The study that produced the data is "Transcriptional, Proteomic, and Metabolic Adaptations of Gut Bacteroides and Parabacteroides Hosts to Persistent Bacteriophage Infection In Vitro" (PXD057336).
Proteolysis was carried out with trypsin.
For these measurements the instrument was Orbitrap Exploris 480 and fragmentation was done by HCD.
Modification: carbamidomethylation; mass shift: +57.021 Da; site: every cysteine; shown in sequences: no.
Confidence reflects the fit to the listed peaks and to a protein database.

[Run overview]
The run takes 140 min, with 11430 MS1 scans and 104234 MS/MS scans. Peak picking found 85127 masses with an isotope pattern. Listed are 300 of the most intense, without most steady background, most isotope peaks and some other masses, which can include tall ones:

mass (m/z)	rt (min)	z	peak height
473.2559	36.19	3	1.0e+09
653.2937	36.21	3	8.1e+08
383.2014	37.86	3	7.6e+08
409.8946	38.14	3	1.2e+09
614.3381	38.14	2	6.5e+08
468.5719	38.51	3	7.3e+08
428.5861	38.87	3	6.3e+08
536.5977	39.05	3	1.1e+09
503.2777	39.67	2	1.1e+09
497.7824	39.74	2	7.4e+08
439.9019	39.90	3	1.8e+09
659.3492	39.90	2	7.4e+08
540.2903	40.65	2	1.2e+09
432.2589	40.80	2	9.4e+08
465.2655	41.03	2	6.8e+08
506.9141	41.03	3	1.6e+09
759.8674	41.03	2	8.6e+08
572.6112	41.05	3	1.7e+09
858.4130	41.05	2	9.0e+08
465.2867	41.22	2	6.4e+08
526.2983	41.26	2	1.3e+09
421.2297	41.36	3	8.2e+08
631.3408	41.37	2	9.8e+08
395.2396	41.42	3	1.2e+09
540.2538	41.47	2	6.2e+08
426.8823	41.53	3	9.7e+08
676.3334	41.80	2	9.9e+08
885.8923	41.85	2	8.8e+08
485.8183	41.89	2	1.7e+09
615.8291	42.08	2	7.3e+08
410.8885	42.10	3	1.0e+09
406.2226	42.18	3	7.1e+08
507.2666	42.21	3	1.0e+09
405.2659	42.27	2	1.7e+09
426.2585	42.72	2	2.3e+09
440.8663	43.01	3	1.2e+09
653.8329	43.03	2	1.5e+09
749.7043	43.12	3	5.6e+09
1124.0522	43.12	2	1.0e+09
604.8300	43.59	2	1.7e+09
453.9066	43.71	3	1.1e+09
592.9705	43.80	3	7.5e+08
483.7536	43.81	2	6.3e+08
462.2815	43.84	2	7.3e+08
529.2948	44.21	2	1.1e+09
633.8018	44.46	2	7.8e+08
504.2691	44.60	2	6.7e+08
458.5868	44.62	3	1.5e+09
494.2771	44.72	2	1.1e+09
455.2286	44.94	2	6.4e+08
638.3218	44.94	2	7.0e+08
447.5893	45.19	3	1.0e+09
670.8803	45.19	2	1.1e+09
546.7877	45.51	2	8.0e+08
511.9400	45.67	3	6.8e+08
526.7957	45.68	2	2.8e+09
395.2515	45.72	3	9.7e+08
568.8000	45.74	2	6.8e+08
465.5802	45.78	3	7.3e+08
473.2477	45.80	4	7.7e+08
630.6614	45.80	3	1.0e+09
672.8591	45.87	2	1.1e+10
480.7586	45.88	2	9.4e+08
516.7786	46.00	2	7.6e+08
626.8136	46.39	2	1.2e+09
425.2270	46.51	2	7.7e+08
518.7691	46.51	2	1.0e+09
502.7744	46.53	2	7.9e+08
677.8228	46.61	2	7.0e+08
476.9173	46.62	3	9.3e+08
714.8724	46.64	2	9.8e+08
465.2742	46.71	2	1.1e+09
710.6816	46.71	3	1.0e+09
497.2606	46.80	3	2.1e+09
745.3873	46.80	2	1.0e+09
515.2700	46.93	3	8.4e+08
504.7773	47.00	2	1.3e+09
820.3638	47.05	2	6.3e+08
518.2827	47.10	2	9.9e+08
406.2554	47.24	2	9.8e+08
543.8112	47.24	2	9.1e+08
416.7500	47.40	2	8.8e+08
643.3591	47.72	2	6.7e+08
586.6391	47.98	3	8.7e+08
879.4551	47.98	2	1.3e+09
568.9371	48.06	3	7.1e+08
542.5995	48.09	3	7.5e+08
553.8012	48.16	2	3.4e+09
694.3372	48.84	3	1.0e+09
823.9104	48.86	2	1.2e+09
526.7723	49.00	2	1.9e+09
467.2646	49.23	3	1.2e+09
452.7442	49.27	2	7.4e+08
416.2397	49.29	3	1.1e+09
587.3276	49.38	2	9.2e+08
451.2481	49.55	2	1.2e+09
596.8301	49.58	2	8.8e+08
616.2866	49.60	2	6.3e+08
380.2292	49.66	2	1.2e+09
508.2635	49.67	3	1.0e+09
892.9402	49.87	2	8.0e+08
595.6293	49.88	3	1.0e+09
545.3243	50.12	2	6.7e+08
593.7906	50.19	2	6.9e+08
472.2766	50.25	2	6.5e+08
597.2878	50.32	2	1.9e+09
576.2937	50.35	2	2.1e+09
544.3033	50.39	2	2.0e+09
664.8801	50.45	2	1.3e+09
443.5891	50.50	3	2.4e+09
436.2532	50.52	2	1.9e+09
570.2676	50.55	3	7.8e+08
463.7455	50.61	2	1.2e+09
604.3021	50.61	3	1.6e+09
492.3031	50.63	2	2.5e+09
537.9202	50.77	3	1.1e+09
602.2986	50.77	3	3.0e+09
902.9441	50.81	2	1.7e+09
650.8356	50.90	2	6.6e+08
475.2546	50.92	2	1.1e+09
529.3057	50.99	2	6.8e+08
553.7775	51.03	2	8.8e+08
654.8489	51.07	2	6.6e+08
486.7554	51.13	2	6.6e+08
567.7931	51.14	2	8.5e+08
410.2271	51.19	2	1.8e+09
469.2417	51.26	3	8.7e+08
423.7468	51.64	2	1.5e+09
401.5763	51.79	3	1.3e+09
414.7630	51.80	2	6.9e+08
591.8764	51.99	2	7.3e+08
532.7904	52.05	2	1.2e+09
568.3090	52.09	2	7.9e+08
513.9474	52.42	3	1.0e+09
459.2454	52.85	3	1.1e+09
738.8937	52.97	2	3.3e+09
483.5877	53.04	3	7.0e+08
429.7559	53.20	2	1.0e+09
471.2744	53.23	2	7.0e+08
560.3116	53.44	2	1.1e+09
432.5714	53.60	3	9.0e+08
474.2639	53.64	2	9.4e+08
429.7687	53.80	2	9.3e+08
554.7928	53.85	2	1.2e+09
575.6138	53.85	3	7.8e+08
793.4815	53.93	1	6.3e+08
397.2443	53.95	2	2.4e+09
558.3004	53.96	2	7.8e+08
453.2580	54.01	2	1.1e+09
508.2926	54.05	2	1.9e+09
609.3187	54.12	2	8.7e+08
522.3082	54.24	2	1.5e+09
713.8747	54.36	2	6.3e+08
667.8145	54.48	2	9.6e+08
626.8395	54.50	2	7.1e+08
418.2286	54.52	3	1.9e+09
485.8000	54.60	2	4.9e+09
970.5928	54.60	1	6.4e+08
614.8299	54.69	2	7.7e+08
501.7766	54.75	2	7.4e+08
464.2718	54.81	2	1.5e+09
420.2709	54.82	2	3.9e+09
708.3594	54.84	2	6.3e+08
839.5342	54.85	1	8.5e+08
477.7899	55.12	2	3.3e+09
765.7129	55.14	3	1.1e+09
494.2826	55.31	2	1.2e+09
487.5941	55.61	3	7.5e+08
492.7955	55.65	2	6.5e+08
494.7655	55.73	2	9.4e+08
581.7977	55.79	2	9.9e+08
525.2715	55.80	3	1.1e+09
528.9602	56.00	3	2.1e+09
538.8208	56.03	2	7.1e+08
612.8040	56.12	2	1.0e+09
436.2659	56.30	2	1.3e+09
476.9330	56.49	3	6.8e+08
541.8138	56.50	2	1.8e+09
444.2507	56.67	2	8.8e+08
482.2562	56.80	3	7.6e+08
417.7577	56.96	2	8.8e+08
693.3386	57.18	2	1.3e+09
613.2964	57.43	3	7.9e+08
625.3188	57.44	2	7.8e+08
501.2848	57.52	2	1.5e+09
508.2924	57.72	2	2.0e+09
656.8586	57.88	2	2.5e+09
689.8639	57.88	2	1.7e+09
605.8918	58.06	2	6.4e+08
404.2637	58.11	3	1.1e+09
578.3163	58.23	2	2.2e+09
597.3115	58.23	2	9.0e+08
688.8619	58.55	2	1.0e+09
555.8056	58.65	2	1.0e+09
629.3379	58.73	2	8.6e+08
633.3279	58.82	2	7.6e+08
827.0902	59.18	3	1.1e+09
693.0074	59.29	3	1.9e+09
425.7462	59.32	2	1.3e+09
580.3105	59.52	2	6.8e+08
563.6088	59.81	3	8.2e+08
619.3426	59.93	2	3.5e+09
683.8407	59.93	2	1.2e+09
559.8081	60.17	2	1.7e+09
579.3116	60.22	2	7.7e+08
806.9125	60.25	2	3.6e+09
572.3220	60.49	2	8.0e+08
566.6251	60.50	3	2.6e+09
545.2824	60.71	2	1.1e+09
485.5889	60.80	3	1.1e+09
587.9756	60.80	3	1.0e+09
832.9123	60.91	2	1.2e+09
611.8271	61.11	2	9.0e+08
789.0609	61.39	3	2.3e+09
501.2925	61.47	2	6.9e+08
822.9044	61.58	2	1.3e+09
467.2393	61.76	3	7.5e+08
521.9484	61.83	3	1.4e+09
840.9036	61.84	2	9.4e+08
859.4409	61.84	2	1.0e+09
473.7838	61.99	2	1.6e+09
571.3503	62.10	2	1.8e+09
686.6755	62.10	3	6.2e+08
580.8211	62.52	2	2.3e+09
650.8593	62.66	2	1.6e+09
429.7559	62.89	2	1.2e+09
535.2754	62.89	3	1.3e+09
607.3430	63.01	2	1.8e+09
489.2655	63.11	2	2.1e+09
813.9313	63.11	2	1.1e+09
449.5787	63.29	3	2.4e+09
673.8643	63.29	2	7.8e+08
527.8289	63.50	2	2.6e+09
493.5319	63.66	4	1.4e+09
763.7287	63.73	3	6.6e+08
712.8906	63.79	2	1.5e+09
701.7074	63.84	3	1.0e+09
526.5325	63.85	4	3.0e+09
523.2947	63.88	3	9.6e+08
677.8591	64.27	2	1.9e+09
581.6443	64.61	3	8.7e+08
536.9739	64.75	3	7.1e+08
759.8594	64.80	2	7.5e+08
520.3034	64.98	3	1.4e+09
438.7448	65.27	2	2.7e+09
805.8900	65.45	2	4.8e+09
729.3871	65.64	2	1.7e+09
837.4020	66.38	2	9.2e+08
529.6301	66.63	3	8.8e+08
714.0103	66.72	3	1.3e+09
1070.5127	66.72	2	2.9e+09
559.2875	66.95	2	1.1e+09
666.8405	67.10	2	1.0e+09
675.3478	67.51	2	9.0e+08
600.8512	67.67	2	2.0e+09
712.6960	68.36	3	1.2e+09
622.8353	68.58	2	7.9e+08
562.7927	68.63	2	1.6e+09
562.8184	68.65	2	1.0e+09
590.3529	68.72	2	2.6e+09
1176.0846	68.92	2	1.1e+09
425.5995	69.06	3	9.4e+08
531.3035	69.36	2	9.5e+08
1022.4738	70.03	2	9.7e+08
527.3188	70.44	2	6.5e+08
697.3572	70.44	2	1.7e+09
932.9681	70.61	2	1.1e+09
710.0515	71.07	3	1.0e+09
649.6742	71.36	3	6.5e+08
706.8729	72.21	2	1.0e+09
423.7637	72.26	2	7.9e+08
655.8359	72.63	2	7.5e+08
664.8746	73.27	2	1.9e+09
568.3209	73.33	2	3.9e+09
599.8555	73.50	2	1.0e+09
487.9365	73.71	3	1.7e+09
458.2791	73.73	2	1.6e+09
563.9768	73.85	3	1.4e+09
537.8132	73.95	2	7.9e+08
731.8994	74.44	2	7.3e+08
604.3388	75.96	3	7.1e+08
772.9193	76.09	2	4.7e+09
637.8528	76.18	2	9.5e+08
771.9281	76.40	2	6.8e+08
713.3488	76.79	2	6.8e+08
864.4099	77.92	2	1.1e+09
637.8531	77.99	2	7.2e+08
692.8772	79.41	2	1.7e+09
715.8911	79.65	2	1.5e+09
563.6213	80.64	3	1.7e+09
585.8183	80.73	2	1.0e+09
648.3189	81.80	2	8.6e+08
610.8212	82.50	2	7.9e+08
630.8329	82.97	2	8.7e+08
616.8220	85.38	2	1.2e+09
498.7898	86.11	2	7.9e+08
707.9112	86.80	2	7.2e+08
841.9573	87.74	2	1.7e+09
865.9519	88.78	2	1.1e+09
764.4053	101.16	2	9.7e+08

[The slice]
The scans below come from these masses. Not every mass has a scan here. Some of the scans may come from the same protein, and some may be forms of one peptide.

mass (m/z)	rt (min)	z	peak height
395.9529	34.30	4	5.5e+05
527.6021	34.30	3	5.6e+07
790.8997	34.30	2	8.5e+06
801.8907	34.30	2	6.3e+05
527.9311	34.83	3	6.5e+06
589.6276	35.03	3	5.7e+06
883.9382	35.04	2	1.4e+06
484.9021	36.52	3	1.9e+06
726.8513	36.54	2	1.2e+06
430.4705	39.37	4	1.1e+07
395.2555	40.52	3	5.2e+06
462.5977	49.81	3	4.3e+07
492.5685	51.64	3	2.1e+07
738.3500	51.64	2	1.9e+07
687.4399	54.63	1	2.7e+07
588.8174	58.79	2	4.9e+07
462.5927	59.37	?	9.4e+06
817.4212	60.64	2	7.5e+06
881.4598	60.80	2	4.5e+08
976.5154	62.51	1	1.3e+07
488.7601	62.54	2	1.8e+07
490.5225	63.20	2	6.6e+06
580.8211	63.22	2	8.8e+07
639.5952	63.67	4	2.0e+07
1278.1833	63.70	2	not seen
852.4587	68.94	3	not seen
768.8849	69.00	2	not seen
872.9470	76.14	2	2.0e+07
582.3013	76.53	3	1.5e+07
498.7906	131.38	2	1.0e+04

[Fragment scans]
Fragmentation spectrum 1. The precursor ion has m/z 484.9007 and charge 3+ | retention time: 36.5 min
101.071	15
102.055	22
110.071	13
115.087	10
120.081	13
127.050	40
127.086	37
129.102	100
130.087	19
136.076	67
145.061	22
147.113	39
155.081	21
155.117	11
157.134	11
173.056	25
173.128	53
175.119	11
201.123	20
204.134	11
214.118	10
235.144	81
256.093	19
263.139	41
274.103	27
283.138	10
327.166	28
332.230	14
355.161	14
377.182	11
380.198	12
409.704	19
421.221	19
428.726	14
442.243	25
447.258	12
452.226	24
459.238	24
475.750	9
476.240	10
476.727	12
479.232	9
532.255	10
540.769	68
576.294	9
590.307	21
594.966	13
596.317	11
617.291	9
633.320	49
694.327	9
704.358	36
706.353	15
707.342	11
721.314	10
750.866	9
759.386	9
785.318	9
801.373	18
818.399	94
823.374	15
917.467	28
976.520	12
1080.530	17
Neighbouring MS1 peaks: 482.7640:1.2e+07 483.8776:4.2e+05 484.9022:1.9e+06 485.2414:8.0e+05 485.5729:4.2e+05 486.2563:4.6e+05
Labelled peaks:
ion	m/z
y1 +K	147.113
y2 +G	204.134
y3 +K	332.230
y4 +D	447.258
y5 +E	576.294
y6 +G	633.320
y7 +A	704.358
y8 +N	818.399
y8(2+)	409.704
y9 +V	917.467
y9(2+)	459.238
y10 +Y	1080.530
y10(2+)	540.769
y11(2+) +V	590.307
b2 +GD	173.056
b3 +T	274.103
y1-H2O	129.102
y1-NH3	130.087
y8-NH3	801.373
y10-NH3(2+)	532.255
b3-H2O	256.093
b4-H2O	355.161
b6-H2O	617.291
a2	145.061
precursor-NH3(3+)	479.232
internal-TV-CO	173.128
internal-TV	201.123
internal-VN	214.118
internal-VY-CO	235.144
internal-VY	263.139
internal-YVN	377.182
imm. E	102.055
imm. Y	136.076
Call: GDTVYVNAGEDKGK
Estimated confidence: 90%

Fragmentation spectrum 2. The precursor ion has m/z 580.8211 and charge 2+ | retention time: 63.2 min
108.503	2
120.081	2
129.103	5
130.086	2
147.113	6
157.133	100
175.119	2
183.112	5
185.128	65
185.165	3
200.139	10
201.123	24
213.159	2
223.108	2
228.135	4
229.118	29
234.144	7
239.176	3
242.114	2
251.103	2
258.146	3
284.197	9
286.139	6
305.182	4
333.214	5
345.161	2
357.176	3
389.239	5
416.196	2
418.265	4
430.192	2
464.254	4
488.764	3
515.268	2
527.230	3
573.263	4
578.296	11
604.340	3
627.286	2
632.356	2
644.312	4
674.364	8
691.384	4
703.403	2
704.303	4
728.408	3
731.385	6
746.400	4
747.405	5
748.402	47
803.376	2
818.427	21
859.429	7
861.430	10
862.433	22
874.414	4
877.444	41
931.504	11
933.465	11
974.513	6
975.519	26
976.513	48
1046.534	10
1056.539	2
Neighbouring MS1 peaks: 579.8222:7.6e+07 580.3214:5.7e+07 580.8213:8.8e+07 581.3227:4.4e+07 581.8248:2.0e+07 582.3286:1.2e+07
Labelled peaks:
ion	m/z
y1 +K	147.113
y2 +S	234.144
y3 +V	333.214
y4 +M	464.254
y5 +N	578.296
y6 +I	691.384
y7 +G	748.402
y8 +E	877.444
y9 +V	976.513
y9(2+)	488.764
b2 +AI	185.128
b3 +V	284.197
y1-H2O	129.103
y1-NH3	130.086
y8-H2O	859.429
a2	157.133
internal-IV-CO	185.165
internal-IN-CO	200.139
internal-VE-CO	201.123
internal-IV	213.159
internal-IN	228.135
internal-VE	229.118
internal-NMV	345.161
internal-GINM	416.196
Call: AIVEGINMVSK
Estimated confidence: 99%
Likely also present: DGIAVMPDADR (2+, m/z 580.27): y1 175.119, b3 286.139, b4 357.176, y5 573.263, y6 704.303, y7 803.376, y8 874.414

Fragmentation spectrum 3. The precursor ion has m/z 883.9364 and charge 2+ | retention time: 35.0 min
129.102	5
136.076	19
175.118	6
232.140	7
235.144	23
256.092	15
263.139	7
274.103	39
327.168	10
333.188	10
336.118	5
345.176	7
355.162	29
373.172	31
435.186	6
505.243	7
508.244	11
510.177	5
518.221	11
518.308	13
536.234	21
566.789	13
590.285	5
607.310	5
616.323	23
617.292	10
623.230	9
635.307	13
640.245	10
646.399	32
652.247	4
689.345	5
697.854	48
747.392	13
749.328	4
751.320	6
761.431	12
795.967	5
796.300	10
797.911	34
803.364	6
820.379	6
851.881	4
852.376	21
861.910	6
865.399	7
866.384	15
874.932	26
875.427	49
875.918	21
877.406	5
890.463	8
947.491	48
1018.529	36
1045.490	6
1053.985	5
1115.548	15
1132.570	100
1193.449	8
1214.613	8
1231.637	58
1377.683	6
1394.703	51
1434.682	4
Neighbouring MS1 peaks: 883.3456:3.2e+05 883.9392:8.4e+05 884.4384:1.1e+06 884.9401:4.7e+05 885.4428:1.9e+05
Compared with scan 1, this peptide measures about 314.18 Da heavier. The peaks in common include that scan's b3. Moved by the same mass: that scan's y2 to 518.308 (y5 here), y3 to 646.399 (y6 here), y4 to 761.431 (y7 here), y5 to 890.463 (y8 here), y6 to 947.491 (y9 here).
Labelled peaks:
ion	m/z
y1 +R	175.118
y2 +G	232.140
y3 +T	333.188
y5 +GK	518.308
y6 +K	646.399
y7 +D	761.431
y8 +E	890.463
y9 +G	947.491
y10 +A	1018.529
y11 +N	1132.570
y11(2+)	566.789
y12 +V	1231.637
y12(2+)	616.323
y13 +Y	1394.703
y13(2+)	697.854
y14(2+) +V	747.392
y15(2+) +T	797.911
b3 +GDT	274.103
b4 +V	373.172
b5 +Y	536.234
b6 +V	635.307
b8 +NA	820.379
b9 +G	877.406
b14	1434.682
y11-NH3	1115.548
y12-NH3	1214.613
y13-NH3	1377.683
y13-NH3(2+)	689.345
b3-H2O	256.092
b4-H2O	355.162
b5-H2O	518.221
b6-H2O	617.292
b8-NH3	803.364
a4	345.176
a6	607.310
precursor-H2O(2+)	874.932
precursor-NH3(2+)	875.427
internal-VY-CO	235.144
internal-VY	263.139
imm. Y	136.076
Call: GDTVYVNAGEDKGKTGR
Estimated confidence: 99%

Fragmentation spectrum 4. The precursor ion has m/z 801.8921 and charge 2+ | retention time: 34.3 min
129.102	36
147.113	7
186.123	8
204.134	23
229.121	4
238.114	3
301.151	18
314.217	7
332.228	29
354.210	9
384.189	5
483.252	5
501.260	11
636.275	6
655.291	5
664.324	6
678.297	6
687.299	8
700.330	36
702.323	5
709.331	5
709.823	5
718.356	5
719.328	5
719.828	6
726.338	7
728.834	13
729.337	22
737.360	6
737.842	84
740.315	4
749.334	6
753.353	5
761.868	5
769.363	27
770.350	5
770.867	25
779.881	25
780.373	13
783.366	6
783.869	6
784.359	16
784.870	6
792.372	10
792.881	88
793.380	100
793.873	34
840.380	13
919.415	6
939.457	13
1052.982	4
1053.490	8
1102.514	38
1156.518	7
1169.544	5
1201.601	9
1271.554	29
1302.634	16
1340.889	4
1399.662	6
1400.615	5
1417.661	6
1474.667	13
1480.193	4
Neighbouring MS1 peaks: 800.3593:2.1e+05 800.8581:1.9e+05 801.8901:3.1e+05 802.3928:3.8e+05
Compared with scan 1, the neutral mass is about 150.09 Da heavier. Recurring here: that scan's y1, y2 and y3.
Labelled peaks:
ion	m/z
y1 +K	147.113
y2 +G	204.134
y3 +K	332.228
y6 +GE[Cation:Na]D	655.291
y7 +A	726.338
y8 +N	840.380
y9 +V	939.457
y10 +Y	1102.514
y11 +V	1201.601
y12 +T	1302.634
y13 +D	1417.661
y13(2+)	709.331
y14 +G	1474.667
y14(2+)	737.842
b2 +KG	186.123
b3 +D	301.151
b5 +TV	501.260
b6 +Y	664.324
b11	1156.518
b12 +D	1271.554
b12(2+)	636.275
b13 +K	1399.662
b13(2+)	700.330
b14(2+) +G	728.834
y1-H2O	129.102
y3-H2O	314.217
y13-NH3	1400.615
y14-NH3(2+)	729.337
b4-H2O	384.189
b5-H2O	483.252
b14-H2O(2+)	719.828
precursor-H2O(2+)	792.881
precursor-NH3(2+)	793.380
Call: KGDTVYVNAGEDKGK, carrying a sodium ion in place of a proton (+21.982 Da) at an undetermined site
Estimated confidence: 90%

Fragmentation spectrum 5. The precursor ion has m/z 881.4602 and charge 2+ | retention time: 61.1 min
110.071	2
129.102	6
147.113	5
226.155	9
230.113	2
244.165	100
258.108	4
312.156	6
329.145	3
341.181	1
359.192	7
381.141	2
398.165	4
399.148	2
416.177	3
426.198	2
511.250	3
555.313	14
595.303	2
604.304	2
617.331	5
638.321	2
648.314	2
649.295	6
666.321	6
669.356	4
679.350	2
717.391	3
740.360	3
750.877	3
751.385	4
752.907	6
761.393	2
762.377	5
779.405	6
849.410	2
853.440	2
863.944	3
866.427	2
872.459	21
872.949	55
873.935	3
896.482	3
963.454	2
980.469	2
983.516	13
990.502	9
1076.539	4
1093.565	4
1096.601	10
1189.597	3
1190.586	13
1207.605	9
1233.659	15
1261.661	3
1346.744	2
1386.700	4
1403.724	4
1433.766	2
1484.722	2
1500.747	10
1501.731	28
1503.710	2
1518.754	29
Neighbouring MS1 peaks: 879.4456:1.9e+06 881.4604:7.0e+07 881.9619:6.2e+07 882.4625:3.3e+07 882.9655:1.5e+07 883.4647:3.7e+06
Labelled peaks:
ion	m/z
y1 +K	147.113
y2 +P	244.165
y3 +D	359.192
y5 +PV	555.313
y6 +N	669.356
y8 +NL	896.482
y9 +S	983.516
y10 +I	1096.601
y11 +H	1233.659
y11(2+)	617.331
y12 +I	1346.744
y13 +S	1433.766
y13(2+)	717.391
y14(2+) +A	752.907
b2 +QE	258.108
b3 +A	329.145
b4 +S	416.177
b6 +IH	666.321
b7 +I	779.405
b10 +SNL	1093.565
b11 +N	1207.605
b11(2+)	604.304
b13 +PV	1403.724
b14 +D	1518.754
y1-H2O	129.102
y2-H2O	226.155
y3-H2O	341.181
b4-H2O	398.165
b4-NH3	399.148
b5-H2O	511.250
b6-H2O	648.314
b6-NH3	649.295
b7-H2O	761.393
b7-NH3	762.377
b8-NH3	849.410
b9-NH3	963.454
b10-NH3	1076.539
b11-H2O	1189.597
b11-NH3	1190.586
b11-H2O(2+)	595.303
b13-NH3	1386.700
b14-H2O	1500.747
b14-NH3	1501.731
b14-H2O(2+)	750.877
a2	230.113
a6	638.321
precursor-H2O(2+)	872.459
precursor-NH3(2+)	872.949
internal-PVD	312.156
internal-NPVD	426.198
imm. H	110.071
b14-H2O(2+) isotope	751.385
Call: QEASIHISNLNPVDPK
Estimated confidence: 50%
Other candidates: QEASIHLSNLNPVDPK, 50%
These differ only by I and L, which have the same mass.

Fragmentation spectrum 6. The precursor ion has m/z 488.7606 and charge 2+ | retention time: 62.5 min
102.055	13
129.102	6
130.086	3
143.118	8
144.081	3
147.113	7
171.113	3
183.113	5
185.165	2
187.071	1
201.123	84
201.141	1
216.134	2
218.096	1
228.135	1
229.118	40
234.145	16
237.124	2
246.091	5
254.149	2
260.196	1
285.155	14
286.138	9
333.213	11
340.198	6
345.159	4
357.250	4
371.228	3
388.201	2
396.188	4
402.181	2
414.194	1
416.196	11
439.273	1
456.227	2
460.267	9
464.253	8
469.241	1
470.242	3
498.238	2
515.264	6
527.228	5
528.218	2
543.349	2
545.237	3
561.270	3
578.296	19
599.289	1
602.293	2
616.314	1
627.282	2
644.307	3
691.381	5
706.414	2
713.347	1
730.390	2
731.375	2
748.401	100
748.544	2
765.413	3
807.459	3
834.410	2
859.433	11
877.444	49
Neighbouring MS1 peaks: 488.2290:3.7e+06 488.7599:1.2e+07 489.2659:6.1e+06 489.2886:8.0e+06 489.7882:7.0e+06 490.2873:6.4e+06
Compared with scan 2, the neutral mass is about 184.12 Da lighter. Shared peaks include that scan's y1, y2, y3, y4, y5, y6, y7 and y8.
Labelled peaks:
ion	m/z
y1 +K	147.113
y2 +S	234.145
y3 +V	333.213
y4 +M	464.253
y5 +N	578.296
y6 +I	691.381
y7 +G	748.401
y8 +E	877.444
b2 +VE	229.118
b3 +G	286.138
b6 +INM	644.307
y1-H2O	129.102
y1-NH3	130.086
y2-H2O	216.134
y5-NH3	561.270
y7-H2O	730.390
y7-NH3	731.375
y8-H2O	859.433
b6-NH3	627.282
a2	201.123
a6	616.314
internal-GI-CO	143.118
internal-GI	171.113
internal-EG	187.071
internal-NM-CO	218.096
internal-IN	228.135
internal-NM	246.091
internal-GIN	285.155
internal-NMV	345.159
internal-GINM	416.196
imm. E	102.055
Call: VEGINMVSK
Estimated confidence: 99%

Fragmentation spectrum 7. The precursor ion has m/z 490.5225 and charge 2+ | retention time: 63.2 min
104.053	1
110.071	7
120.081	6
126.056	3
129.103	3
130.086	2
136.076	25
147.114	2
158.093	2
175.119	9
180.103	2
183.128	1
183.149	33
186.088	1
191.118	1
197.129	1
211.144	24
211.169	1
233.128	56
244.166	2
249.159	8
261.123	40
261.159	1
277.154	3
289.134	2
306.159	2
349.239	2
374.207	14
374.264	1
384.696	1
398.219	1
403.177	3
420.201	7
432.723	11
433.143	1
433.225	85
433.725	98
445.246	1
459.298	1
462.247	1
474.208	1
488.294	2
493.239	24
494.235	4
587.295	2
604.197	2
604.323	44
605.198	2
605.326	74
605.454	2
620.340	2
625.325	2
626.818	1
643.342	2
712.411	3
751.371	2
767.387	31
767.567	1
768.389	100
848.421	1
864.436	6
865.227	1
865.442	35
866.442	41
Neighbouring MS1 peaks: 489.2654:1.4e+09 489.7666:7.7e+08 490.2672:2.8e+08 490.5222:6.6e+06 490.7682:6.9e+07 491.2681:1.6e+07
Labelled peaks: -
Call: none found
Some peaks fit a peptide that may have been co-isolated: LPYLANMR (2+, m/z 489.27): y1 175.119, b2 211.144, y2 306.159, b3 374.207, y3 420.201, y5 604.323, y6 767.387, y7 864.436

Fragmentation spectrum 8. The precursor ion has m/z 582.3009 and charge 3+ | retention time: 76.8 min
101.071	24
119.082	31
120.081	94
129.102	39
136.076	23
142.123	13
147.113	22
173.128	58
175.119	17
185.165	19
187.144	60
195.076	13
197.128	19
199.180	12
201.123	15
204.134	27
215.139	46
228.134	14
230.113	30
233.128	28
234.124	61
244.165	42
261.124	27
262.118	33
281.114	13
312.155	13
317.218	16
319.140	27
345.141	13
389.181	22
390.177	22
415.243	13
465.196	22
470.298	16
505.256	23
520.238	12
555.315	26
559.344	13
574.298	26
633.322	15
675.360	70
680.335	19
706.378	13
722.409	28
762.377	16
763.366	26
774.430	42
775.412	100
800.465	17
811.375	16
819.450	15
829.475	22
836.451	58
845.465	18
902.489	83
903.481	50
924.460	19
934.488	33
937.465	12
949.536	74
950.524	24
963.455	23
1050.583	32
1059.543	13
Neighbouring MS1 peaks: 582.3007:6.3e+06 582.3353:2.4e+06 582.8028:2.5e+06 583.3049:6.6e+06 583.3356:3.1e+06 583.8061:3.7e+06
Labelled peaks:
ion	m/z
y1 +K	147.113
y2 +P	244.165
y5 +PVD	555.315
b7	762.377
b9 +SN	963.455
y1-H2O	129.102
imm. Q	101.071
Call: [Gln->pyro-Glu]-QEASIHISNLNPVDPK
Estimated confidence: 45%
Other candidates: [Gln->pyro-Glu]-QEASIHLSNLNPVDPK, 45%
These differ only by I and L, which have the same mass.
Likely also present: LTLNYEIIGK (2+, m/z 582.34): y2 204.134, b2 215.139, y3 317.218, y5 559.344, y6 722.409, y7 836.451, y8 949.536, y9 1050.583

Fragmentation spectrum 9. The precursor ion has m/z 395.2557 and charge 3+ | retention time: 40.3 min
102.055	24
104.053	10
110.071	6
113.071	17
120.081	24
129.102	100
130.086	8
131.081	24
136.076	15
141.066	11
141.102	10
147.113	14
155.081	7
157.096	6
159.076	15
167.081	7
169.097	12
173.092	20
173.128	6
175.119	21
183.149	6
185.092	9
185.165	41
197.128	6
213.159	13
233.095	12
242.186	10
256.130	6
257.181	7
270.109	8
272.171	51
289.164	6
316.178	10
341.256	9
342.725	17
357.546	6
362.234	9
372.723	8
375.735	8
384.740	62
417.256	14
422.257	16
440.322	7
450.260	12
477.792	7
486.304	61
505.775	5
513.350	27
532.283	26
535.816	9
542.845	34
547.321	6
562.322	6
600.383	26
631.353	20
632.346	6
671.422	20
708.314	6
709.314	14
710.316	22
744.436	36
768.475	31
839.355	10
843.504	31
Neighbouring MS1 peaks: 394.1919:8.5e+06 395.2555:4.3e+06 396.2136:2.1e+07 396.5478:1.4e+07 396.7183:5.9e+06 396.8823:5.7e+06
Labelled peaks:
ion	m/z
y1 +R	175.119
y2 +N	289.164
y3 +K	417.256
y4 +D	532.283
y5 +V	631.353
y5(2+)	316.178
y6 +L	744.436
y6(2+)	372.723
y7 +V	843.504
y7(2+)	422.257
y8(2+) +K	486.304
y9(2+) +L	542.845
y9(3+)	362.234
b2 +VL	213.159
b3 +K	341.256
b4 +V	440.322
y8-NH3(2+)	477.792
a2	185.165
Call: VLKVLVDKNR
Estimated confidence: 99%
Likely also present: GTEMPASPIRK (3+, m/z 396.21): y1 147.113, b2 159.076, y4 513.350, y5 600.383, y6 671.422, y7 768.475

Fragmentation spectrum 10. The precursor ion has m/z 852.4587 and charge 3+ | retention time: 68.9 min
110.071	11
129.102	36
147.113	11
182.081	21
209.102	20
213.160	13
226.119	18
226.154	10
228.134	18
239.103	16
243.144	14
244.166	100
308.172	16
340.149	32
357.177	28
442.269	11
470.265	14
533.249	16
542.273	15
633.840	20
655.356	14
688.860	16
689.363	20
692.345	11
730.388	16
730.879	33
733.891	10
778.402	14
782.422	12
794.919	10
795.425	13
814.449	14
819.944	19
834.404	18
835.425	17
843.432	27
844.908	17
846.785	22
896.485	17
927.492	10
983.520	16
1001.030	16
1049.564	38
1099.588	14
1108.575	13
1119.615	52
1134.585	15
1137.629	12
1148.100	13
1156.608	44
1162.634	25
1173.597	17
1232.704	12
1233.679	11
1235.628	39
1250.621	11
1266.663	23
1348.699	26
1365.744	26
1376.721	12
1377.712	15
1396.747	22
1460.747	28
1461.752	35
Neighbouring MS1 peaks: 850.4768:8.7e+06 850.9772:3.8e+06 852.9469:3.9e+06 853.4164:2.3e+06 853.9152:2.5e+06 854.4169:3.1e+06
Labelled peaks:
ion	m/z
y1 +K	147.113
y2 +P	244.166
y8	896.485
y9 +S	983.520
y23(3+)	814.449
b14(2+)	730.388
b19(2+)	1001.030
b20(2+) +P	1049.564
b22(2+) +VD	1156.608
y1-H2O	129.102
y2-H2O	226.154
b22-NH3(2+)	1148.100
precursor-NH3(3+)	846.785
internal-GGI	228.134
imm. H	110.071
Call: NPQGGIVKQEASIHISNLNPVDPK
Estimated confidence: 45%
Other candidates: NPQGGIVKQEASIHLSNLNPVDPK, 45%
These differ only by I and L, which have the same mass.

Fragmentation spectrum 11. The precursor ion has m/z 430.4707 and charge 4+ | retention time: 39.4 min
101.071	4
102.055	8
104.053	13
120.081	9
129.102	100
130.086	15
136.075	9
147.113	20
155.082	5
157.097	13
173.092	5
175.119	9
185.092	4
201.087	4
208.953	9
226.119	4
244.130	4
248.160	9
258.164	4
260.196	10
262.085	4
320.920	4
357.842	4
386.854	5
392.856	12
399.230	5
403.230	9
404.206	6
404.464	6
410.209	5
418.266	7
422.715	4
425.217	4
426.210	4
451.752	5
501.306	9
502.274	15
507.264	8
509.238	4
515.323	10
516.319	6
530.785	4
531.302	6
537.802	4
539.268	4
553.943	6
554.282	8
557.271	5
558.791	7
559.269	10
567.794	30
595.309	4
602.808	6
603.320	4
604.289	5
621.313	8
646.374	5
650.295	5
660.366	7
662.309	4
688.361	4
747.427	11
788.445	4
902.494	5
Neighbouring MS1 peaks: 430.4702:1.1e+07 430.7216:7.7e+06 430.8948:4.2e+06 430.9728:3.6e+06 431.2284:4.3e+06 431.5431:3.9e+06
Labelled peaks: -
Call: not identified

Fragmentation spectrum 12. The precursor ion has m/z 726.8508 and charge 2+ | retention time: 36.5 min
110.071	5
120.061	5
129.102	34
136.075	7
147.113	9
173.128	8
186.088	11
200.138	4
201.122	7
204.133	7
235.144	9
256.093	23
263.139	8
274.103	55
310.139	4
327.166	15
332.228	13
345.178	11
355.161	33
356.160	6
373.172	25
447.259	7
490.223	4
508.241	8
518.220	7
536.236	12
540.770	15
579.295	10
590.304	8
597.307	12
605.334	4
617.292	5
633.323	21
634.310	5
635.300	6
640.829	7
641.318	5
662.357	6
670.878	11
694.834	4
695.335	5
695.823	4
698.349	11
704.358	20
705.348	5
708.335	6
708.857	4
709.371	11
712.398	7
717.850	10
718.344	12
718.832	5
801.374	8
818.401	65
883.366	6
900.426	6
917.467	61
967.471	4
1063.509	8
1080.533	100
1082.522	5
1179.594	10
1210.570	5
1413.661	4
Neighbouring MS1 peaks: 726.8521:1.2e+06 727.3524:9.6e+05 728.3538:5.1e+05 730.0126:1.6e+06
Same neutral mass as scan 1, in a different charge state and at about the same time. Recurring here: scan 1's y4, y6, y7, y8, y9, y10, y10(2+) and y11(2+).
Labelled peaks:
ion	m/z
y1 +K	147.113
y2 +G	204.133
y3 +K	332.228
y4 +D	447.259
y6 +GE	633.323
y7 +A	704.358
y8 +N	818.401
y9 +V	917.467
y10 +Y	1080.533
y10(2+)	540.770
y11 +V	1179.594
y11(2+)	590.304
y12(2+) +T	640.829
y13(2+) +D	698.349
b3 +GDT	274.103
b4 +V	373.172
b5 +Y	536.236
b6 +V	635.300
y1-H2O	129.102
y8-NH3	801.374
y10-NH3	1063.509
b3-H2O	256.093
b4-H2O	355.161
b5-H2O	518.220
b6-H2O	617.292
a4	345.178
a5	508.241
precursor-H2O(2+)	717.850
precursor-NH3(2+)	718.344
internal-TV-CO	173.128
internal-NA	186.088
internal-TV	201.122
internal-VY-CO	235.144
internal-VY	263.139
imm. Y	136.075
Call: GDTVYVNAGEDKGK
Estimated confidence: 99%

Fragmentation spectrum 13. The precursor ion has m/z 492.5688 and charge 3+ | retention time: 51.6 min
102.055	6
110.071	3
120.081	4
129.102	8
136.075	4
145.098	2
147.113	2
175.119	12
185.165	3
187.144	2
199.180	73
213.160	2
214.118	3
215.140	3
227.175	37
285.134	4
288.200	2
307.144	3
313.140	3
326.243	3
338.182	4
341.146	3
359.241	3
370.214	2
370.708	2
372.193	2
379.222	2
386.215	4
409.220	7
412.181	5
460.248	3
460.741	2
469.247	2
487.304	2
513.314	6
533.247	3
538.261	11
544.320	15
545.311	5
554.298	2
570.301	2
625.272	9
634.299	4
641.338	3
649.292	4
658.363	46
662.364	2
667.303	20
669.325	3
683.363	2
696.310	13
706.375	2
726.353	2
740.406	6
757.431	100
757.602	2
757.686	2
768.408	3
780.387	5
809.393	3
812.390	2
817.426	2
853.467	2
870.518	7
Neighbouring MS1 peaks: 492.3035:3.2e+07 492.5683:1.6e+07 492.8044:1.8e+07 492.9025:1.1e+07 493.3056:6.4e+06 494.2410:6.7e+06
Labelled peaks:
ion	m/z
y1 +R	175.119
y2 +Y	338.182
y3 +A	409.220
y4 +E	538.261
y5 +E	667.303
y6 +I	780.387
b2 +FH	285.134
b5 +PNE	625.272
b5(2+)	313.140
b6 +A	696.310
b7 +I	809.393
y5-H2O	649.292
internal-PNE	341.146
internal-PNEA	412.181
imm. E	102.055
imm. H	110.071
imm. F	120.081
imm. Y	136.075
Call: FHPNEAIEEAYR
Estimated confidence: 99%
Likely also present: LIVNGQAIR (2+, m/z 492.30): b2 227.175, y2 288.200, b3 326.243, y3 359.241, y5 544.320, y6 658.363, y7 757.431, y8 870.518

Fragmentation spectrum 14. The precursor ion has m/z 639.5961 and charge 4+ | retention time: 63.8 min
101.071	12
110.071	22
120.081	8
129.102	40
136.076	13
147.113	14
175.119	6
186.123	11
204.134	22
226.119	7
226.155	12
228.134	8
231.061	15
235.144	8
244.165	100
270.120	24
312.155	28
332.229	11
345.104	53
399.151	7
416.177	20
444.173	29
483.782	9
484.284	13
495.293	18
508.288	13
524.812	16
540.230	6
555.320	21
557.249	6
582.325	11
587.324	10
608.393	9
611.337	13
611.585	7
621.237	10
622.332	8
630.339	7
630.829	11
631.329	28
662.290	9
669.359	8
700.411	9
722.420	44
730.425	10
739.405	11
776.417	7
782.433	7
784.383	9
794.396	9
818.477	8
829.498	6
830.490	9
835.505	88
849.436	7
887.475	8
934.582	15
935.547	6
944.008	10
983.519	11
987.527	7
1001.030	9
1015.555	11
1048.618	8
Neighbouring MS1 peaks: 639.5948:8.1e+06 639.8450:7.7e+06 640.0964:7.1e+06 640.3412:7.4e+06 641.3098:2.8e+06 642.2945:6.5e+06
Labelled peaks:
ion	m/z
y1 +K	147.113
y2 +P	244.165
y5 +PVD	555.320
y6 +N	669.359
y7 +L	782.433
y9 +SN	983.519
y21(3+)	739.405
b17(2+)	887.475
b18(2+) +L	944.008
b19(2+) +N	1001.030
y1-H2O	129.102
y2-H2O	226.155
internal-GGI	228.134
internal-PVD	312.155
internal-QEAS	416.177
imm. Q	101.071
imm. H	110.071
Call: NPQGGIVKQEASIHISNLNPVDPK
Estimated confidence: 45%
Other candidates: NPQGGIVKQEASIHLSNLNPVDPK, 45%
These differ only by I and L, which have the same mass.

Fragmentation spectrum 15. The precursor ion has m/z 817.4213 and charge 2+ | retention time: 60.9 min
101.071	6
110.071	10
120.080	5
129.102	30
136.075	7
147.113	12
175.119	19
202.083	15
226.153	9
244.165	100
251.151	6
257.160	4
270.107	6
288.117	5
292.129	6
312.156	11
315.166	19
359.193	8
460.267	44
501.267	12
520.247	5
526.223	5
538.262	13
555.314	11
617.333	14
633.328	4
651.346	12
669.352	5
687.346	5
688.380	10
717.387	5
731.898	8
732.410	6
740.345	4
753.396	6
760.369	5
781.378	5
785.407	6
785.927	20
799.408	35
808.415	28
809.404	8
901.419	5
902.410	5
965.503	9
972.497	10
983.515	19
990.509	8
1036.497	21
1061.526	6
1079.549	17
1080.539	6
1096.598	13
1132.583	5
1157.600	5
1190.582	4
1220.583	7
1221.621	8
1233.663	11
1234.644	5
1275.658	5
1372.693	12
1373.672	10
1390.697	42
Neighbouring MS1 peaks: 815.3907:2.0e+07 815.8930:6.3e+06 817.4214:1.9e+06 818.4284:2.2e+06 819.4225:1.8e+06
Labelled peaks:
ion	m/z
y1 +K	147.113
y2 +P	244.165
y3 +D	359.193
y5 +PV	555.314
y6 +N	669.352
y9 +SNL	983.515
y10 +I	1096.598
y11 +H	1233.663
y11(2+)	617.333
y13(2+) +SI	717.387
b3 +EAS	288.117
b5 +IH	538.262
b6 +I	651.346
b9 +SNL	965.503
b10 +N	1079.549
b12 +PV	1275.658
b13 +D	1390.697
y1-H2O	129.102
y2-H2O	226.153
b3-H2O	270.107
b5-H2O	520.247
b6-H2O	633.328
b10-H2O	1061.526
b13-H2O	1372.693
b13-NH3	1373.672
b13-NH3(2+)	687.346
internal-SN	202.083
internal-IH	251.151
internal-PVD	312.156
internal-ISN	315.166
imm. H	110.071
Call: EASIHISNLNPVDPK
Estimated confidence: 45%
Other candidates: EASIHLSNLNPVDPK, 45%
These differ only by I and L, which have the same mass.

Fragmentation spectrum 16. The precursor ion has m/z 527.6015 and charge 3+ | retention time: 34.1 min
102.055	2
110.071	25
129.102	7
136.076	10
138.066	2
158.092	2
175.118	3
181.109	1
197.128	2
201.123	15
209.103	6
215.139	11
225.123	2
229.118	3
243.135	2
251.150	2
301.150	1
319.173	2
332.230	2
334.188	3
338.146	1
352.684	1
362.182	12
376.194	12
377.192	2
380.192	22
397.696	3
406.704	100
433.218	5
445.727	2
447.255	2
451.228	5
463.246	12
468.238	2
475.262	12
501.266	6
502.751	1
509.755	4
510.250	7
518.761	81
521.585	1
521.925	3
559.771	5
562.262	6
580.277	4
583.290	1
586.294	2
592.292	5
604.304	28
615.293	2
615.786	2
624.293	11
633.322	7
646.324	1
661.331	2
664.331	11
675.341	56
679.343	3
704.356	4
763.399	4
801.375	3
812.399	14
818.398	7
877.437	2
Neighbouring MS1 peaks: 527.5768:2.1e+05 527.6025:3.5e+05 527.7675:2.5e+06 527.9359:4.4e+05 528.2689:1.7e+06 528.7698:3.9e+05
Relative to scan 4, the neutral mass is about 21.99 Da lighter. Shared peaks include scan 4's b3, b5, b6 and y3. Moved by the same mass: that scan's y7 to 704.356, y8 to 818.398.
Labelled peaks:
ion	m/z
y3 +KGK	332.230
y4 +D	447.255
y6 +GE	633.322
y7 +A	704.356
y7(2+)	352.684
y8 +N	818.398
b3 +KGD	301.150
b5 +TV	501.266
b6 +Y	664.331
b7 +V	763.399
b8 +N	877.437
y1-H2O	129.102
y8-NH3	801.375
b6-H2O	646.324
precursor-NH3(3+)	521.925
imm. E	102.055
imm. Y	136.076
Call: KGDTVYVNAGEDKGK
Estimated confidence: 90%
Likely also present: ELHAEVGGSR (2+, m/z 527.77): y1 175.118, b2 243.135, y3 319.173, y4 376.194, b3 380.192, b4 451.228, y5 475.262, y6 604.304, y7 675.341, b6 679.343, y8 812.399

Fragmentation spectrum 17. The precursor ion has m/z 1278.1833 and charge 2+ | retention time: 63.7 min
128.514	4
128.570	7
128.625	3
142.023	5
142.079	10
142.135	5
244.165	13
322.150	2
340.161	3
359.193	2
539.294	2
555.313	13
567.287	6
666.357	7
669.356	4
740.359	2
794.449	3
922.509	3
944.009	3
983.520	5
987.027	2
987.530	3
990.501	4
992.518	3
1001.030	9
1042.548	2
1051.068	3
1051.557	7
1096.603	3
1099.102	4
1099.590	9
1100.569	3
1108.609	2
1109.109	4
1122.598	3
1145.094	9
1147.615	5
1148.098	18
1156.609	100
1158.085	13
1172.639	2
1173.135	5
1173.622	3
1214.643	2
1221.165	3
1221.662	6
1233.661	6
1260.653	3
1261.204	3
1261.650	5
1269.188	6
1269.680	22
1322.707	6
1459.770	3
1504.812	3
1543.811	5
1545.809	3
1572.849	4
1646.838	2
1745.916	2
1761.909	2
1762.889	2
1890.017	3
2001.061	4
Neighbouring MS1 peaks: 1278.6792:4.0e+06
Labelled peaks:
ion	m/z
y2 +PK	244.165
y3 +D	359.193
y5 +PV	555.313
y6 +N	669.356
y9 +SNL	983.520
y10 +I	1096.603
y11 +H	1233.661
y14 +ASI	1504.812
y16 +QE	1761.909
y17 +K	1890.017
y21(2+)	1108.609
y22(2+) +Q	1172.639
y23(2+) +P	1221.165
b3 +NPQ	340.161
b6 +GGI	567.287
b7 +V	666.357
b8 +K	794.449
b9 +Q	922.509
b10 +E	1051.557
b11 +A	1122.598
b13 +SI	1322.707
b14 +H	1459.770
b15 +I	1572.849
b18(2+) +SNL	944.009
b19 +N	2001.061
b19(2+)	1001.030
b21(2+) +PV	1099.102
b22(2+) +D	1156.609
y21-H2O(2+)	1099.590
b3-H2O	322.150
b19-NH3(2+)	992.518
b22-H2O(2+)	1147.615
b22-NH3(2+)	1148.098
a6	539.294
precursor-H2O(2+)	1269.188
precursor-NH3(2+)	1269.680
y21(2+) isotope	1109.109
y22(2+) isotope	1173.135
y23(2+) isotope	1221.662
Call: NPQGGIVKQEASIHISNLNPVDPK
Estimated confidence: 50%
Other candidates: NPQGGIVKQEASIHLSNLNPVDPK, 50%
These differ only by I and L, which have the same mass.

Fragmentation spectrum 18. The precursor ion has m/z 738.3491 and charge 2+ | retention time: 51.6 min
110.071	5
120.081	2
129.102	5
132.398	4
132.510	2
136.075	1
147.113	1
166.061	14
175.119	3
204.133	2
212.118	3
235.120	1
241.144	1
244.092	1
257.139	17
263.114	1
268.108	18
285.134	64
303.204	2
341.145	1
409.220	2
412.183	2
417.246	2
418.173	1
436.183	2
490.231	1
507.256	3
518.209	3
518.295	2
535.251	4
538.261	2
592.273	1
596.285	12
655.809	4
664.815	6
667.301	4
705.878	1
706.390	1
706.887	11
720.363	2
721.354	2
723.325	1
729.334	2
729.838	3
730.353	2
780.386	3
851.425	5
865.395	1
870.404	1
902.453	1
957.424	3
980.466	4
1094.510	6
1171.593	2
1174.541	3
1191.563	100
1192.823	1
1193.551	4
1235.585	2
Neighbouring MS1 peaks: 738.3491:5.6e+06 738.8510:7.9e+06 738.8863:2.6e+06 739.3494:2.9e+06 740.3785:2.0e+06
Same neutral mass as scan 13, in a different charge state and at about the same time. The peaks in common include that scan's b2, y1, y3, y4, y5 and y6.
Labelled peaks:
ion	m/z
y1 +R	175.119
y3 +AY	409.220
y4 +E	538.261
y5 +E	667.301
y6 +I	780.386
y7 +A	851.425
y8 +E	980.466
y9 +N	1094.510
y10 +P	1191.563
y10(2+)	596.285
y11(2+) +H	664.815
b2 +FH	285.134
y10-NH3	1174.541
y11-H2O(2+)	655.809
a2	257.139
precursor-NH3(2+)	729.838
internal-HP	235.120
internal-NE	244.092
internal-PNE	341.145
internal-PNEA	412.183
imm. H	110.071
imm. F	120.081
imm. Y	136.075
Call: FHPNEAIEEAYR
Estimated confidence: 99%

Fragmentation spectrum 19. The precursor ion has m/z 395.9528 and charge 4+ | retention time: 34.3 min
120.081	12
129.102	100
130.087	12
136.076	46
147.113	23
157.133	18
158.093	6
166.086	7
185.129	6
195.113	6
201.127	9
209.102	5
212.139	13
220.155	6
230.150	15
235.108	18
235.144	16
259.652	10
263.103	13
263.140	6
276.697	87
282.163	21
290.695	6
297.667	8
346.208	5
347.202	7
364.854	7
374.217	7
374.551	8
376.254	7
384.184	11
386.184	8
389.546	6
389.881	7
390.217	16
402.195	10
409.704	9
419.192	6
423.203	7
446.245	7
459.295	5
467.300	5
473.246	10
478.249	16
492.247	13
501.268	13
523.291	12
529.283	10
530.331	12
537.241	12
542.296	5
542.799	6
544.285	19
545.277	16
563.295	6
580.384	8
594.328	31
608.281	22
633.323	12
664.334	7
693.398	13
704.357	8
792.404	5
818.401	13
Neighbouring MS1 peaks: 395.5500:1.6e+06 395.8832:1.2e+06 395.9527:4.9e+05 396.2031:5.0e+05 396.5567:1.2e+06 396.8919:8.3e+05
Same neutral mass as scan 16, in a different charge state and at about the same time. The peaks in common include that scan's b5, b6, y6, y7 and y8.
Labelled peaks:
ion	m/z
y1 +K	147.113
y6	633.323
y7 +A	704.357
y8 +N	818.401
y8(2+)	409.704
b4	402.195
b5 +V	501.268
b6 +Y	664.334
y1-H2O	129.102
y1-NH3	130.087
b4-H2O	384.184
imm. Y	136.076
Call: KGDTVYVNAGEDKGK
Estimated confidence: 99%

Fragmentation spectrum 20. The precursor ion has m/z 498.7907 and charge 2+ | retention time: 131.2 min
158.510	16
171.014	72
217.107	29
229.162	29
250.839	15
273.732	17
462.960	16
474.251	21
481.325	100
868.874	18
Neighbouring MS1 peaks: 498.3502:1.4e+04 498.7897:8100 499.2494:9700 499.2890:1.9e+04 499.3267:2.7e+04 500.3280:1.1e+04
Labelled peaks:
ion	m/z
b4	474.251
Call: [Acetyl]-TTKTKFTK
Estimated confidence: 60%

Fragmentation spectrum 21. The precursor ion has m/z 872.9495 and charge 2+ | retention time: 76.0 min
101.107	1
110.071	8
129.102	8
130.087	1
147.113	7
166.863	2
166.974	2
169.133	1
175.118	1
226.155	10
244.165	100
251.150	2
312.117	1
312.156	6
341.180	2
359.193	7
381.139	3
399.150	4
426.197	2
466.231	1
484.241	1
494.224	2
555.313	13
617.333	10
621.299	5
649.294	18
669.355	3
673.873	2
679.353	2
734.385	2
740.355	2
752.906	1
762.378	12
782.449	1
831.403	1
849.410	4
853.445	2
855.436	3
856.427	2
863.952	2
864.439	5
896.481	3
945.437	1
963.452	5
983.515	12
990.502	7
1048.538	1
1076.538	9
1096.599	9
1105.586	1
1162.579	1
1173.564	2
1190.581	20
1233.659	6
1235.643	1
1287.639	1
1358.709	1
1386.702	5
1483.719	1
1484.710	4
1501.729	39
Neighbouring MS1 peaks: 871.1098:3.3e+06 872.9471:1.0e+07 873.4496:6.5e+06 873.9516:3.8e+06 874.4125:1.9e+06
Labelled peaks:
ion	m/z
y1 +K	147.113
y2 +P	244.165
y3 +D	359.193
y5 +PV	555.313
y6 +N	669.355
y8 +NL	896.481
y9 +S	983.515
y10 +I	1096.599
y11 +H	1233.659
y11(2+)	617.333
y12(2+) +I	673.873
y14(2+) +AS	752.906
b3 +[Gln->pyro-Glu]-QEA	312.117
b4 +S	399.150
b6 +IH	649.294
b7 +I	762.378
b8 +S	849.410
b9 +N	963.452
b10 +L	1076.538
b11 +N	1190.581
b12 +P	1287.639
b13 +V	1386.702
b14 +D	1501.729
y1-H2O	129.102
y1-NH3	130.087
y2-H2O	226.155
y3-H2O	341.180
b4-H2O	381.139
b5-H2O	494.224
b8-H2O	831.403
b9-H2O	945.437
b14-H2O	1483.719
b14-NH3	1484.710
a6	621.299
a7	734.385
a10	1048.538
a11	1162.579
a13	1358.709
precursor-NH3(2+)	864.439
internal-IH	251.150
internal-PVD	312.156
internal-NPVD	426.197
imm. K	101.107
imm. H	110.071
Call: [Gln->pyro-Glu]-QEASIHISNLNPVDPK
Estimated confidence: 50%
Other candidates: [Gln->pyro-Glu]-QEASIHLSNLNPVDPK, 50%
These differ only by I and L, which have the same mass.

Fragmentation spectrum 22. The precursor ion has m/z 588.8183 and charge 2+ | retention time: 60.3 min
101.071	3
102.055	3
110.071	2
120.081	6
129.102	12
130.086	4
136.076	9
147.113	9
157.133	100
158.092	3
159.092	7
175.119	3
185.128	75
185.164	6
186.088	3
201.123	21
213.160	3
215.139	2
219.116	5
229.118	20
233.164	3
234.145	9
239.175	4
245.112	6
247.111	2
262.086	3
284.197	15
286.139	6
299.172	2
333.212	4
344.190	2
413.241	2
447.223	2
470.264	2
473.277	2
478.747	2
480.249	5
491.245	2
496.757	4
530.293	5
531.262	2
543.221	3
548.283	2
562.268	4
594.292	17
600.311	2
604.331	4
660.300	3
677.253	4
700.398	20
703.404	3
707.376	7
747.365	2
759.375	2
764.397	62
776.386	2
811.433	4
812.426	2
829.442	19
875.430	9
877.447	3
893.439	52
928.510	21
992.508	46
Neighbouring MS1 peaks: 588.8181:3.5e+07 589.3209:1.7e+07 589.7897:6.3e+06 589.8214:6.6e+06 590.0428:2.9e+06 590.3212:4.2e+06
Against scan 2, this peptide measures about 15.99 Da heavier. Shared peaks include scan 2's b2, b3, y1, y2 and y3. Shifted by that mass: that scan's y4 to 480.249, y5 to 594.292, y6 to 707.376, y7 to 764.397, y8 to 893.439.
Labelled peaks:
ion	m/z
y1 +K	147.113
y2 +S	234.145
y3 +V	333.212
y4 +M[Oxidation]	480.249
y5 +N	594.292
y6 +I	707.376
y7 +G	764.397
y8 +E	893.439
y8(2+)	447.223
y9 +V	992.508
y9(2+)	496.757
b2 +AI	185.128
b3 +V	284.197
b4 +E	413.241
b5 +G	470.264
y1-H2O	129.102
y1-NH3	130.086
y5-CH4SO	530.293
y7-CH4SO	700.398
y7-NH3	747.365
y8-CH4SO	829.442
y8-H2O	875.430
y9-CH4SO	928.510
a2	157.133
internal-IV-CO	185.164
internal-VE-CO	201.123
internal-IV	213.160
internal-M[Oxidation]V-CO	219.116
internal-VE	229.118
internal-M[Oxidation]V	247.111
internal-NM[Oxidation]	262.086
internal-VEG	286.139
imm. E	102.055
Call: AIVEGINM[Oxidation]VSK
Estimated confidence: 99%

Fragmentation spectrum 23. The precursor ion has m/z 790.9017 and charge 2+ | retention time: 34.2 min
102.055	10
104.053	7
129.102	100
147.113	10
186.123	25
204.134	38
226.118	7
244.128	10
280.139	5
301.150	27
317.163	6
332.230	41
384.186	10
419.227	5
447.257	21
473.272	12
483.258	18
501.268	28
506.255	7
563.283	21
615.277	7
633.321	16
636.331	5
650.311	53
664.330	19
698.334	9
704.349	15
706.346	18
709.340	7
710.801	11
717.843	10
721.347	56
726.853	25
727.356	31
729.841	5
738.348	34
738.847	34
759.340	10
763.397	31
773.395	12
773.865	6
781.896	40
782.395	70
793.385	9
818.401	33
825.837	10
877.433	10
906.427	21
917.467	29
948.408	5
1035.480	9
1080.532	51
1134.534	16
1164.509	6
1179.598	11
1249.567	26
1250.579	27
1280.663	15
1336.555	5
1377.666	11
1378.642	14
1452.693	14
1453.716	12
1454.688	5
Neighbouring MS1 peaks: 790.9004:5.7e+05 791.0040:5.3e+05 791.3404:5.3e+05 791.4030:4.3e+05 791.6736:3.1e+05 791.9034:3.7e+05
Same neutral mass as scan 16, in a different charge state and at about the same time. Shared peaks include scan 16's b6, b7, b8, y3, y4, y6, y7 and y8.
Labelled peaks:
ion	m/z
y1 +K	147.113
y2 +G	204.134
y3 +K	332.230
y4 +D	447.257
y6 +GE	633.321
y7 +A	704.349
y8 +N	818.401
y9 +V	917.467
y10 +Y	1080.532
y11 +V	1179.598
y12 +T	1280.663
y13(2+) +D	698.334
y14 +G	1452.693
y14(2+)	726.853
b2 +KG	186.123
b3 +D	301.150
b5 +TV	501.268
b6 +Y	664.330
b7 +V	763.397
b8 +N	877.433
b11 +AGE	1134.534
b12 +D	1249.567
b13 +K	1377.666
b14(2+) +G	717.843
y1-H2O	129.102
y13-NH3	1378.642
b4-H2O	384.186
b5-H2O	483.258
b14-NH3(2+)	709.340
a5	473.272
a6	636.331
precursor-H2O(2+)	781.896
precursor-NH3(2+)	782.395
internal-DK	244.128
imm. E	102.055
y14(2+) isotope	727.356
b12 isotope	1250.579
Call: KGDTVYVNAGEDKGK
Estimated confidence: 99%
Likely also present: MGKPEEM[Oxidation]ETGTEENAASGSGNTK (3+, m/z 791.00): b3 317.163, y4 419.227, y5 506.255, y7 650.311, y8 721.347, y10 906.427, y12 1164.509

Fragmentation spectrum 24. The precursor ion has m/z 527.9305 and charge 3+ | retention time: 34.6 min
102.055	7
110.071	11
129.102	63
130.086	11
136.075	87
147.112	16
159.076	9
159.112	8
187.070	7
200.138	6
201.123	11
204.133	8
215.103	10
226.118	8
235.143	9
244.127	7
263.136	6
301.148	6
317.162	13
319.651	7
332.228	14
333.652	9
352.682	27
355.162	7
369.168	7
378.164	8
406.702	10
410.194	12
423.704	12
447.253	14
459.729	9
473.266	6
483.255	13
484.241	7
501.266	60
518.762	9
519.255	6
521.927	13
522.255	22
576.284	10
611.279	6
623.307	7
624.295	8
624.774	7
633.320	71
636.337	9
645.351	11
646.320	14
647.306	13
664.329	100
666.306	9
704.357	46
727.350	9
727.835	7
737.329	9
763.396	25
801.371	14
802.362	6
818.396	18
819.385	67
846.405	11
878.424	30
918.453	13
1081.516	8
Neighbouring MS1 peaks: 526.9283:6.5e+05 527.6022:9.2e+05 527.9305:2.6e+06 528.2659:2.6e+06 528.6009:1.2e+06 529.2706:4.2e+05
Compared with scan 23, the neutral mass is about 0.98 Da heavier. Shared peaks include scan 23's b6, b7, y1, y2, y3, y4, y6 and y7. Moved by the same mass, divided by the ion's charge: scan 23's b8 to 878.424, y8 to 819.385, y9 to 918.453, y10 to 1081.516, y14(2+) to 727.350.
Labelled peaks:
ion	m/z
y1 +K	147.112
y2 +G	204.133
y3 +K	332.228
y4 +D	447.253
y6 +GE	633.320
y6(2+)	317.162
y7 +A	704.357
y7(2+)	352.682
y8 +N[Deamidated]	819.385
y8(2+)	410.194
y9 +V	918.453
y9(2+)	459.729
y10 +Y	1081.516
y14(2+)	727.350
b3 +KGD	301.148
b5 +TV	501.266
b6 +Y	664.329
b7 +V	763.396
b8 +N[Deamidated]	878.424
y1-H2O	129.102
y1-NH3	130.086
y8-H2O	801.371
y8-NH3	802.362
b5-H2O	483.255
b5-NH3	484.241
b6-H2O	646.320
b6-NH3	647.306
a6	636.337
precursor-H2O(3+)	521.927
precursor-NH3(3+)	522.255
internal-N[Deamidated]A-CO	159.076
internal-N[Deamidated]A	187.070
internal-TV	201.123
internal-VN[Deamidated]	215.103
internal-VY-CO	235.143
internal-DK	244.127
internal-VY	263.136
internal-YVN[Deamidated]	378.164
imm. E	102.055
imm. Y	136.075
Call: KGDTVYVN[Deamidated]AGEDKGK
Estimated confidence: 99%

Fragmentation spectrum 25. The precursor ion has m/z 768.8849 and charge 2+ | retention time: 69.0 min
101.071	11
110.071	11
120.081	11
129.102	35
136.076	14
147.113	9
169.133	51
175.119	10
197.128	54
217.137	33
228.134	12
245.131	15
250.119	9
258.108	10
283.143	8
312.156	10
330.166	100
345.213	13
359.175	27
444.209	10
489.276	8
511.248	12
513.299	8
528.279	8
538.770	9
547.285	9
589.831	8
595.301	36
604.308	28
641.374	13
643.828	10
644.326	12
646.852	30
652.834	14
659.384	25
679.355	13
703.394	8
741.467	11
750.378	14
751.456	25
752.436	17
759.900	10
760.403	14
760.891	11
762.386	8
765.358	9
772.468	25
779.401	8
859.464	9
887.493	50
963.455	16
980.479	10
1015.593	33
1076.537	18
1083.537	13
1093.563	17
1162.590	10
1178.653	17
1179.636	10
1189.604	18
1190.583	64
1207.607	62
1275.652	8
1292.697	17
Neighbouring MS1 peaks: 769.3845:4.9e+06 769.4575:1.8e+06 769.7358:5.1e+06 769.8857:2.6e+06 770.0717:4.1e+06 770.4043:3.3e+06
Labelled peaks:
ion	m/z
y3 +PVD	330.166
y4 +N	444.209
b2 +QE	258.108
b7	779.401
b9 +SN	980.479
b10 +L	1093.563
b10(2+)	547.285
b11 +N	1207.607
b11(2+)	604.308
b12(2+) +P	652.834
y3-H2O	312.156
b5-H2O	511.248
b9-NH3	963.455
b10-NH3	1076.537
b10-NH3(2+)	538.770
b11-H2O	1189.604
b11-NH3	1190.583
b11-H2O(2+)	595.301
b12-H2O(2+)	643.828
b12-NH3(2+)	644.326
a1	101.071
internal-PV-CO	169.133
internal-PV	197.128
internal-NL	228.134
imm. H	110.071
Call: QEASIHISNLNPVD
Estimated confidence: 45%
Other candidates: QEASIHLSNLNPVD, 45%
These differ only by I and L, which have the same mass.

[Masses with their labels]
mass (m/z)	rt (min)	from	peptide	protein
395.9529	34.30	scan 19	KGDTVYVNAGEDKGK	rplX
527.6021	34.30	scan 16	KGDTVYVNAGEDKGK	rplX
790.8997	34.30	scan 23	KGDTVYVNAGEDKGK	rplX
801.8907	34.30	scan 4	KGDTVYVNAGEDKGK with a sodium ion in place of a proton (+21.982 Da) (unlocalised)	rplX
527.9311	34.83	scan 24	KGDTVYVN[Deamidated]AGEDKGK	rplX
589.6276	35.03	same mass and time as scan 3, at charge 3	GDTVYVNAGEDKGKTGR	rplX
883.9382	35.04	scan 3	GDTVYVNAGEDKGKTGR	rplX
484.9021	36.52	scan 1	GDTVYVNAGEDKGK	rplX
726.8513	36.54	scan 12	GDTVYVNAGEDKGK	rplX
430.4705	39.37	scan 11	unassigned	-
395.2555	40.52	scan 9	VLKVLVDKNR	a variant or close relative of rplX
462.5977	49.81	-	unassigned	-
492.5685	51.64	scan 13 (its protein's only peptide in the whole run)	FHPNEAIEEAYR	Pyridoxal phosphate homeostasis protein (A0A139LRF9) (rests on one peptide)
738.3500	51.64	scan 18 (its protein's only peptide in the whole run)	FHPNEAIEEAYR	Pyridoxal phosphate homeostasis protein (A0A139LRF9) (rests on one peptide)
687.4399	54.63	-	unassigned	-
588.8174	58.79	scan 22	AIVEGINM[Oxidation]VSK	rplX
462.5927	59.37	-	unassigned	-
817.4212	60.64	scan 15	EASIHISNLNPVDPK (I or L uncertain)	rplX
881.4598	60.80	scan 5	QEASIHISNLNPVDPK (I or L uncertain)	rplX
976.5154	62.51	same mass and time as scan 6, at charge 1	VEGINMVSK	rplX
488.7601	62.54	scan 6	VEGINMVSK	rplX
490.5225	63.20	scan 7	unassigned	-
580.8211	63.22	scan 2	AIVEGINMVSK	rplX
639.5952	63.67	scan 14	NPQGGIVKQEASIHISNLNPVDPK (I or L uncertain)	rplX
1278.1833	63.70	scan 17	NPQGGIVKQEASIHISNLNPVDPK (I or L uncertain)	rplX
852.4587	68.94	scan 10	NPQGGIVKQEASIHISNLNPVDPK (I or L uncertain)	rplX
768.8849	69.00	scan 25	QEASIHISNLNPVD (I or L uncertain)	rplX
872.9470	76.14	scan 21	[Gln->pyro-Glu]-QEASIHISNLNPVDPK (I or L uncertain)	rplX
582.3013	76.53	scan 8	[Gln->pyro-Glu]-QEASIHISNLNPVDPK (I or L uncertain)	rplX
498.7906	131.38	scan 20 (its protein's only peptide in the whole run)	[Acetyl]-TTKTKFTK (uncertain)	dapF, if the peptide is right (rests on one peptide)

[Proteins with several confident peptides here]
- Scans 1, 2, 3, 4, 5, 6, 8, 9, 10, 12, 14, 15, 16, 17, 19, 21, 22, 23, 24 and 25: 10 peptides of Large ribosomal subunit protein uL24 (rplX, Q8A487, Bacteroides thetaiotaomicron) or of its close relatives.